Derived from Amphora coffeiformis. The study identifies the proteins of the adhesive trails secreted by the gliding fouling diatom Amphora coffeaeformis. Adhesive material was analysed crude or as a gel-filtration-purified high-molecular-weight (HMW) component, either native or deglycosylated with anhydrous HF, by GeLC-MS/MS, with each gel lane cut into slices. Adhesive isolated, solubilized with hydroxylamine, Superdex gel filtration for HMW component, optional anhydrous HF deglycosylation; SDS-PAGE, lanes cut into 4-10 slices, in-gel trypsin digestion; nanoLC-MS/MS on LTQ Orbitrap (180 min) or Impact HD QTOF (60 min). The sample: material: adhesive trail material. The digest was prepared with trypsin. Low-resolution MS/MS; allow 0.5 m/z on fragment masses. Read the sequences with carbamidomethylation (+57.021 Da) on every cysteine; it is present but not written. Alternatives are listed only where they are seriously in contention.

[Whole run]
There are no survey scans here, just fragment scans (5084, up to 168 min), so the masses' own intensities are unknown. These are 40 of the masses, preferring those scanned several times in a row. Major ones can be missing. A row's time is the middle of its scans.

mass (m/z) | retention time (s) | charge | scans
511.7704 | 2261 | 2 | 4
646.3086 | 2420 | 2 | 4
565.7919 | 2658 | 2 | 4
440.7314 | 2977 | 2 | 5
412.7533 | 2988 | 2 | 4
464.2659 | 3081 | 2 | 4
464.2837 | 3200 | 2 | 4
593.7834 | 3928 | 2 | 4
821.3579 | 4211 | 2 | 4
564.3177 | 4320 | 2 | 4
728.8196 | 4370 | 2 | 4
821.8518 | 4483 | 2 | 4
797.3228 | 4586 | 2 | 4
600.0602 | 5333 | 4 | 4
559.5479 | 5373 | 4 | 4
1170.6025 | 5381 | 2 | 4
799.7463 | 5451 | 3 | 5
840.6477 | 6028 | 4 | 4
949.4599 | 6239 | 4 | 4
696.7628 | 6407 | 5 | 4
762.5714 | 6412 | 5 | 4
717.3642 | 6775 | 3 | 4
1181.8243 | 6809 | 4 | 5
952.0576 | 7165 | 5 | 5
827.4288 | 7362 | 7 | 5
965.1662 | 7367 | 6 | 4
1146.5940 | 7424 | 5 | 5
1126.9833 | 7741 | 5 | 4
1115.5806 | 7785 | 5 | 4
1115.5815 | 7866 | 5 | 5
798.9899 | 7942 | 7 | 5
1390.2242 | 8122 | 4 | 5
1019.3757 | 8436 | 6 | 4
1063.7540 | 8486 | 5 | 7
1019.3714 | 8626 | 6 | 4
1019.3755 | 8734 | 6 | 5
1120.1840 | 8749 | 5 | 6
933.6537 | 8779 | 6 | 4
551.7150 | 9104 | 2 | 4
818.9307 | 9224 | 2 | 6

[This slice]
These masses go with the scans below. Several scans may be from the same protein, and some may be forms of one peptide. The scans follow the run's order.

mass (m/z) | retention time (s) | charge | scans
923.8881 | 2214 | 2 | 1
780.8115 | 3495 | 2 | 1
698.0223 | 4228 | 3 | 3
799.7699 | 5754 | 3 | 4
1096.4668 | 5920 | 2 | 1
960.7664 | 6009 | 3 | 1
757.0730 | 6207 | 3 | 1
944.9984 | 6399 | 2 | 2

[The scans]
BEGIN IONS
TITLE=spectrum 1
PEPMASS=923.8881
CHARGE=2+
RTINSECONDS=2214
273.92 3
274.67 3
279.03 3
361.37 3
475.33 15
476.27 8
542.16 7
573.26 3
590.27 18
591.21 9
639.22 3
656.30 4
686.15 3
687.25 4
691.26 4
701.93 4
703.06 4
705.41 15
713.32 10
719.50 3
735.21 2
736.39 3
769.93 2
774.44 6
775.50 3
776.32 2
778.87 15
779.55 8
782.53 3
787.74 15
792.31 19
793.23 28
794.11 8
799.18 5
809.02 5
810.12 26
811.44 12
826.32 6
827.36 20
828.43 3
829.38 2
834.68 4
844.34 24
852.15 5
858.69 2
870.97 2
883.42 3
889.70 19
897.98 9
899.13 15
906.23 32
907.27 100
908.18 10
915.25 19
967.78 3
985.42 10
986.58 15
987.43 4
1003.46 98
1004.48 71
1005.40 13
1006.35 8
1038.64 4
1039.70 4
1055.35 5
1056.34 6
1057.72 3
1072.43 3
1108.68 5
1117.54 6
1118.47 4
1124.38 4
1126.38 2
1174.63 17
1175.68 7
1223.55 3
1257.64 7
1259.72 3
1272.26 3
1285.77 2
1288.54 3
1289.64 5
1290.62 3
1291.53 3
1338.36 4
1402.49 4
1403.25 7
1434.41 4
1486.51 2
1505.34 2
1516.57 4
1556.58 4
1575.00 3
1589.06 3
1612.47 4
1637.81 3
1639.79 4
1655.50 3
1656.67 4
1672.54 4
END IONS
Top candidate: CLGNNNGNPNSDDNSVR
Conf.: confident, 99%
Protein: VWFD domain-containing protein (A0A516EZ46)
Peak annotations: 361.37 y3 | 475.33 y4 | 590.27 y5 | 705.41 y6 | 792.31 y7 | 906.23 y8 | 1003.46 y9 | 1117.54 y10 | 1174.63 y11 | 1288.54 y12 | 1402.49 y13 | 1516.57 y14 | 787.74 y15++ | 844.34 b8 | 1055.35 b10 | 1257.64 b12 | 1486.51 b14 | 1672.54 b16 | 573.26 y5-NH3 | 687.25 y6-H2O | 774.44 y7-H2O | 985.42 y9-H2O | 542.16 b5-NH3 | 656.30 b6-NH3 | 713.32 b7-NH3 | 826.32 b8-H2O | 827.36 b8-NH3 | 1124.38 b11-H2O | 591.21 y5 M+1 | 775.50 y7-H2O M+1 | 828.43 b8-NH3 M+1 | 1004.48 y9 M+1 | 1118.47 y10 M+1 | 1175.68 y11 M+1

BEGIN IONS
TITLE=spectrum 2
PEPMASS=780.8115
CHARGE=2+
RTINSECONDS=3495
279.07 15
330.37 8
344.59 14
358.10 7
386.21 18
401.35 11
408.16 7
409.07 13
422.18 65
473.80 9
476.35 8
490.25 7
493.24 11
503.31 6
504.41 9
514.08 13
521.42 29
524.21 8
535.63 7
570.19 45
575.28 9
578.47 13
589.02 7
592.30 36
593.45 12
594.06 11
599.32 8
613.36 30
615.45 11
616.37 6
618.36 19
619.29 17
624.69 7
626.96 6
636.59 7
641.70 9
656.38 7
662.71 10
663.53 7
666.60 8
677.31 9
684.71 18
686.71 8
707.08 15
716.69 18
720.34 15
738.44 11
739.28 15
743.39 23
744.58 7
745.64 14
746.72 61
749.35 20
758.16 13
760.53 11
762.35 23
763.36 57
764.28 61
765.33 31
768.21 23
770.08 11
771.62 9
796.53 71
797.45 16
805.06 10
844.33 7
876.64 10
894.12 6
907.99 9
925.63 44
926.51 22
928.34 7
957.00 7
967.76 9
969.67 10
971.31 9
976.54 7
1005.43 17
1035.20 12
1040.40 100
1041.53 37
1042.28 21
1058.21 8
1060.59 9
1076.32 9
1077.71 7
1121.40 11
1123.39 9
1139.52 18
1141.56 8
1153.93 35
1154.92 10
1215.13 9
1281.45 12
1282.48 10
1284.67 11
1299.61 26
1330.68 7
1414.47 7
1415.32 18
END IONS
Top candidate: YDEIDEGM[Oxidation]GLCDK
Conf.: confident, 99%
Protein: VWFD domain-containing protein (A0A516EZ46)
Peak annotations: 422.18 y3 | 592.30 y5 | 739.28 y6 | 796.53 y7 | 925.63 y8 | 1040.40 y9 | 279.07 b2 | 408.16 b3 | 521.42 b4 | 636.59 b5 | 1139.52 b10 | 1299.61 b11 | 1414.47 b12 | 575.28 y5-NH3 | 503.31 b4-H2O | 618.36 b5-H2O | 493.24 a4 | 593.45 y5 M+1 | 797.45 y7 M+1 | 926.51 y8 M+1 | 1041.53 y9 M+1

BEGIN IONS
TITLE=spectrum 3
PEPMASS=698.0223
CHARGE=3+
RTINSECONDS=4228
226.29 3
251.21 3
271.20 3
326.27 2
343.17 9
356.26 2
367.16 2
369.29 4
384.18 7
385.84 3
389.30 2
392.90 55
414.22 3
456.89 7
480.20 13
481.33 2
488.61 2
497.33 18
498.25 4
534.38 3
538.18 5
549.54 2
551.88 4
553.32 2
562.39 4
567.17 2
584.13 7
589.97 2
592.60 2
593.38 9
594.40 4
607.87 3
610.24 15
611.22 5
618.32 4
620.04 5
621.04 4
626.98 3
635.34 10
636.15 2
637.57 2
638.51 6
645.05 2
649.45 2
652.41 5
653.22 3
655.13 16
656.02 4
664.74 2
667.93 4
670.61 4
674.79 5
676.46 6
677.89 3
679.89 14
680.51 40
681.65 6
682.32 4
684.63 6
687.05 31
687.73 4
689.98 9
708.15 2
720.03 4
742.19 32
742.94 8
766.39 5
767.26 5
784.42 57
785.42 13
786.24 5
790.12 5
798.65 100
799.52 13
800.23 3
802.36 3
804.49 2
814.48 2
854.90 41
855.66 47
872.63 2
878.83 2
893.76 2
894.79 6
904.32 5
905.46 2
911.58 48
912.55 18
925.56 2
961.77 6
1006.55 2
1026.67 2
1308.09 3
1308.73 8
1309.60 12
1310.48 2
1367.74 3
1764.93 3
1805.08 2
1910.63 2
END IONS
Top candidate: GNVLIIDEN[Deamidated]GPGKPPDDNVK
Conf.: leaning, 70%
Protein: VWFD domain-containing protein (A0A516EZ43), if the peptide is right
Peak annotations: 784.42 y7 | 392.90 y7++ | 912.55 y8 | 620.04 y12++ | 1367.74 y13 | 742.19 y14++ | 798.65 y15++ | 854.90 y16++ | 911.58 y17++ | 271.20 b3 | 384.18 b4 | 497.33 b5 | 1026.67 b10 | 1308.73 b13 | 655.13 b13++ | 343.17 y3-NH3 | 766.39 y7-H2O | 480.20 b5-NH3 | 593.38 b6-NH3 | 742.94 b15-H2O++ | 635.34 y18-H2O+++ or y18-NH3+++ | 481.33 b5-NH3 M+1 | 498.25 b5 M+1 | 594.40 b6-NH3 M+1 | 785.42 y7 M+1

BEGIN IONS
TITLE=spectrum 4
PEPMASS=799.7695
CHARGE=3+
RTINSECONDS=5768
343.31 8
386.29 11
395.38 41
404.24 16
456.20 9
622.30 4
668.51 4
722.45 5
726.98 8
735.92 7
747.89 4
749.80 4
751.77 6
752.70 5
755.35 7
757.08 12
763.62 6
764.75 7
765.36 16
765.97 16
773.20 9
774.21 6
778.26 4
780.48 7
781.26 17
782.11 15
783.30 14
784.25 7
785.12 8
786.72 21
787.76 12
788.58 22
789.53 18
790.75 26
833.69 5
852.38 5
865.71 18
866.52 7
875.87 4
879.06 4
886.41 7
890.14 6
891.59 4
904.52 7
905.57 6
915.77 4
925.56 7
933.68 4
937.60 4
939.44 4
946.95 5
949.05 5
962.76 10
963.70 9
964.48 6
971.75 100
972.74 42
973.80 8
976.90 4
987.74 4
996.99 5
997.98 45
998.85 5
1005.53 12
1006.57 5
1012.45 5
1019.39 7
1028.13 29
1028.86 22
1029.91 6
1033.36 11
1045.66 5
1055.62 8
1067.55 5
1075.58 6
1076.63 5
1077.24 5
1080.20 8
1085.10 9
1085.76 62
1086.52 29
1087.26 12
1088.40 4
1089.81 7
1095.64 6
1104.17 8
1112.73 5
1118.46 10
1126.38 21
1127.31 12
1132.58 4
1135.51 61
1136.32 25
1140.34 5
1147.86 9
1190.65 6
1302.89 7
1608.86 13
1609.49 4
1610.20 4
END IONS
Top candidate: KVDLPDNLSIIALTN[Deamidated]GRGDGTVK
Conf.: confident, 98%
Protein: VWFD domain-containing protein (A0A516EZ61)
Peak annotations: 404.24 y4 | 395.38 y8++ | 904.52 y9 | 1005.53 y10 | 1118.46 y11 | 865.71 y17++ | 971.75 y19++ | 1028.13 y20++ | 1085.76 y21++ | 1135.51 y22++ | 757.08 y22+++ | 343.31 b3 | 456.20 b4 | 1095.64 b10 | 1608.86 b15 | 997.98 b19++ | 886.41 y9-H2O | 765.36 b7-NH3 | 1190.65 b11-H2O | 386.29 y4-H2O or y8-H2O++ | 1126.38 b22++ or y22-H2O++ | 1006.57 y10 M+1

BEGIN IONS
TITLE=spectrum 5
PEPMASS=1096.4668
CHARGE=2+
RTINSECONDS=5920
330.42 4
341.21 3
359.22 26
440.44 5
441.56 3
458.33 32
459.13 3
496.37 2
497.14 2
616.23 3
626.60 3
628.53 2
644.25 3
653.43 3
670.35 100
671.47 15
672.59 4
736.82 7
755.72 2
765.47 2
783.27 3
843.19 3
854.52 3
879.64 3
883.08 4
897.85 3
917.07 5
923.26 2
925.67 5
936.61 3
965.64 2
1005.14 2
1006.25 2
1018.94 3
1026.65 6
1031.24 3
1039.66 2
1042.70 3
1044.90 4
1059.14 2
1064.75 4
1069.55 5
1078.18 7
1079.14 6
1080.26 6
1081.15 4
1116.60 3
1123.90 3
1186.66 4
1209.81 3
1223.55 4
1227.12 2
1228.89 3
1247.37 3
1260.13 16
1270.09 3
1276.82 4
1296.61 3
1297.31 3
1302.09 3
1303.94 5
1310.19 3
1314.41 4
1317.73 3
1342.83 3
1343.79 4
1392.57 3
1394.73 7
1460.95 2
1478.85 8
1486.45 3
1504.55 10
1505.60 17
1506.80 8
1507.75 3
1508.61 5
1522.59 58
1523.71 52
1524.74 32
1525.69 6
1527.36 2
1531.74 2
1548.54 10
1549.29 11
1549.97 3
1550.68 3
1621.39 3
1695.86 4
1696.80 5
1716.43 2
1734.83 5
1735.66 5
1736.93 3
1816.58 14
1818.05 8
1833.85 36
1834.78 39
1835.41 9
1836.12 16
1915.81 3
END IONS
Top candidate: YSFVFSCDCENIPDVPDK
Conf.: confident, 99%
Protein: VWFD domain-containing protein (A0A516EZ61)
Peak annotations: 359.22 y3 | 458.33 y4 | 670.35 y6 | 1026.65 y9 | 1186.66 y10 | 1548.54 y13 | 1695.86 y14 | 644.25 b5 | 1522.59 b12 | 1734.83 b14 | 1833.85 b15 | 341.21 y3-H2O | 653.43 y6-NH3 | 765.47 y7-H2O | 1392.57 b11-NH3 | 1504.55 b12-H2O | 1505.60 b12-NH3 | 671.47 y6 M+1 | 1506.80 b12-NH3 M+1 | 1523.71 b12 M+1 | 1696.80 y14 M+1 | 1735.66 b14 M+1 | 1834.78 b15 M+1

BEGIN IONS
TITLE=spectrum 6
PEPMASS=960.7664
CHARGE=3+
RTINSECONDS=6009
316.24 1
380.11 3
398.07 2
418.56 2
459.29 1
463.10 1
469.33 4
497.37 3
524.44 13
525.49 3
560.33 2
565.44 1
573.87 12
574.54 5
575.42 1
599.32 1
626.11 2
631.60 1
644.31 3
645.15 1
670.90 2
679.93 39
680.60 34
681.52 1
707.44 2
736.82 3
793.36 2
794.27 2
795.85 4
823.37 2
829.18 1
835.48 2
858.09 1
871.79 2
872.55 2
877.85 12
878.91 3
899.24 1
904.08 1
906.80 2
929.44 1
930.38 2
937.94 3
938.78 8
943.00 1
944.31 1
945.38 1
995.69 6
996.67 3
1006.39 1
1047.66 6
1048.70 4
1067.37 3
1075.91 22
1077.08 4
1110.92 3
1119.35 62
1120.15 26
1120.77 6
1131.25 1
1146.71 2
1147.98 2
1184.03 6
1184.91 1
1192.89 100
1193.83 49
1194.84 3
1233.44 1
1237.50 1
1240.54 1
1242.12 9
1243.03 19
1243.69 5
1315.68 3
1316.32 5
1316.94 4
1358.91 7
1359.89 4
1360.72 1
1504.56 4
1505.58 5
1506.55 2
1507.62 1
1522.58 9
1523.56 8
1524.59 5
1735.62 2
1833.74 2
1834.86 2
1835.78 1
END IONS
Against scan 5, this peptide measures about 688.36 Da heavier. Recurring here: that scan's b5 and b12. Moved by the same mass: that scan's y3 to 1047.66 (y10 here).
Top candidate: YSFVFSCDCENIPDVPDKFTGGPTK
Conf.: confident, 99%
Protein: VWFD domain-containing protein (A0A516EZ61)
Peak annotations: 418.56 y8++ | 1047.66 y10 | 524.44 y10++ | 573.87 y11++ | 679.93 y13++ | 736.82 y14++ | 793.36 y15++ | 937.94 y17++ | 995.69 y18++ | 1075.91 y19++ | 1119.35 y20++ | 1192.89 y21++ | 1242.12 y22++ | 1315.68 y23++ | 877.85 y23+++ | 398.07 b3 | 497.37 b4 | 644.31 b5 | 1522.58 b12 | 1243.69 y12-H2O | 670.90 y13-H2O++ | 380.11 b3-H2O | 469.33 a4 | 645.15 b5 M+1 | 1048.70 y10 M+1 | 1523.56 b12 M+1

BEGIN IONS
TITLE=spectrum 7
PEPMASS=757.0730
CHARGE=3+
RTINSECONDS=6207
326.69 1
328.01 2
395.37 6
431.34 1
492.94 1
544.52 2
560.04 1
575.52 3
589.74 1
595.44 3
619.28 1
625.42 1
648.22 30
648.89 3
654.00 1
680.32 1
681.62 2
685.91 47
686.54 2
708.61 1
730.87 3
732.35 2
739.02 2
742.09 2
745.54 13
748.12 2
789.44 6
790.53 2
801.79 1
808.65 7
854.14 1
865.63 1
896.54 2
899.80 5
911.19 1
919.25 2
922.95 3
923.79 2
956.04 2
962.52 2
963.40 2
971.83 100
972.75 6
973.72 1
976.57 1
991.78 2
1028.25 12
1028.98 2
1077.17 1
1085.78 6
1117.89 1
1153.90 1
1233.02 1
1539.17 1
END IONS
Against scan 4, the neutral mass is about 128.09 Da lighter. Shared peaks include that scan's y8++, y19++, y20++ and y21++.
Top candidate: VDLPDNLSIIALTN[Deamidated]GRGDGTVK
Conf.: fairly confident, 95%
Protein: VWFD domain-containing protein (A0A516EZ61)
Peak annotations: 789.44 y8 | 395.37 y8++ | 595.44 y12++ | 808.65 y16++ | 922.95 y18++ | 971.83 y19++ | 648.22 y19+++ | 1028.25 y20++ | 685.91 y20+++ | 1085.78 y21++ | 790.53 y8 M+1

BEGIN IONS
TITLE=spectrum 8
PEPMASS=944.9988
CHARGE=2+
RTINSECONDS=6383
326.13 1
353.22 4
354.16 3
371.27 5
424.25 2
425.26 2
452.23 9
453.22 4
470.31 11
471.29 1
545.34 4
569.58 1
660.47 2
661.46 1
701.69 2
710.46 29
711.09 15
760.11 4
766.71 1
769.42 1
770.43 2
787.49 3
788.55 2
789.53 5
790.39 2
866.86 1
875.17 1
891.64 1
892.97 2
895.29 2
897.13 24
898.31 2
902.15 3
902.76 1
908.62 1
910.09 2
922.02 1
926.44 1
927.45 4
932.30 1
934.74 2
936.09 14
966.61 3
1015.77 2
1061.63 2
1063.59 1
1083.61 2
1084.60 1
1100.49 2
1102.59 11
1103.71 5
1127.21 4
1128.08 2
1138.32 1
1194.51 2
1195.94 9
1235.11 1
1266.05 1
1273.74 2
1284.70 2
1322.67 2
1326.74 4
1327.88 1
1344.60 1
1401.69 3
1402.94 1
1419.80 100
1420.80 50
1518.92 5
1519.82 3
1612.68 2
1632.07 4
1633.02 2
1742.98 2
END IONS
Top candidate: QEIVPGYSLLEDGEVLK
Conf.: confident, 99%
Protein: VWFD domain-containing protein (A0A516EZ61)
Peak annotations: 545.34 y5 | 660.47 y6 | 789.53 y7 | 1015.77 y9 | 1102.59 y10 | 1419.80 y13 | 710.46 y13++ | 1518.92 y14 | 760.11 y14++ | 1632.07 y15 | 371.27 b3 | 470.31 b4 | 787.49 b7 | 1100.49 b10 | 353.22 b3-H2O | 452.23 b4-H2O | 1326.74 b12-H2O | 936.09 precursor-H2O++ | 661.46 y6 M+1 | 788.55 b7 M+1 | 790.39 y7 M+1 | 1103.71 y10 M+1 | 1327.88 b12-H2O M+1 | 1420.80 y13 M+1 | 1519.82 y14 M+1 | 1633.02 y15 M+1

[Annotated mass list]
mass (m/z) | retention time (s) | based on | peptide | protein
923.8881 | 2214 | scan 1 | CLGNNNGNPNSDDNSVR | VWFD domain-containing protein (A0A516EZ46)
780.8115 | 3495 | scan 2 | YDEIDEGM[Oxidation]GLCDK | VWFD domain-containing protein (A0A516EZ46)
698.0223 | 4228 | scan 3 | GNVLIIDEN[Deamidated]GPGKPPDDNVK (uncertain) | VWFD domain-containing protein (A0A516EZ43), if the peptide is right
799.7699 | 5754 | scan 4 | KVDLPDNLSIIALTN[Deamidated]GRGDGTVK | VWFD domain-containing protein (A0A516EZ61)
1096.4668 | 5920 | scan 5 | YSFVFSCDCENIPDVPDK | VWFD domain-containing protein (A0A516EZ61)
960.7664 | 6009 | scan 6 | YSFVFSCDCENIPDVPDKFTGGPTK | VWFD domain-containing protein (A0A516EZ61)
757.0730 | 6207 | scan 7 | VDLPDNLSIIALTN[Deamidated]GRGDGTVK | VWFD domain-containing protein (A0A516EZ61)
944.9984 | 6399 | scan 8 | QEIVPGYSLLEDGEVLK | VWFD domain-containing protein (A0A516EZ61)

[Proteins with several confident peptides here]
- Scans 1 and 2: 2 peptides of VWFD domain-containing protein (A0A516EZ46). These scans cover residues 44-56 and 85-101 of its 464 residues.
- Scans 4, 5, 6, 7 and 8: 5 peptides of VWFD domain-containing protein (A0A516EZ61). These scans cover residues 196-235 and 555-579 of its 999 residues.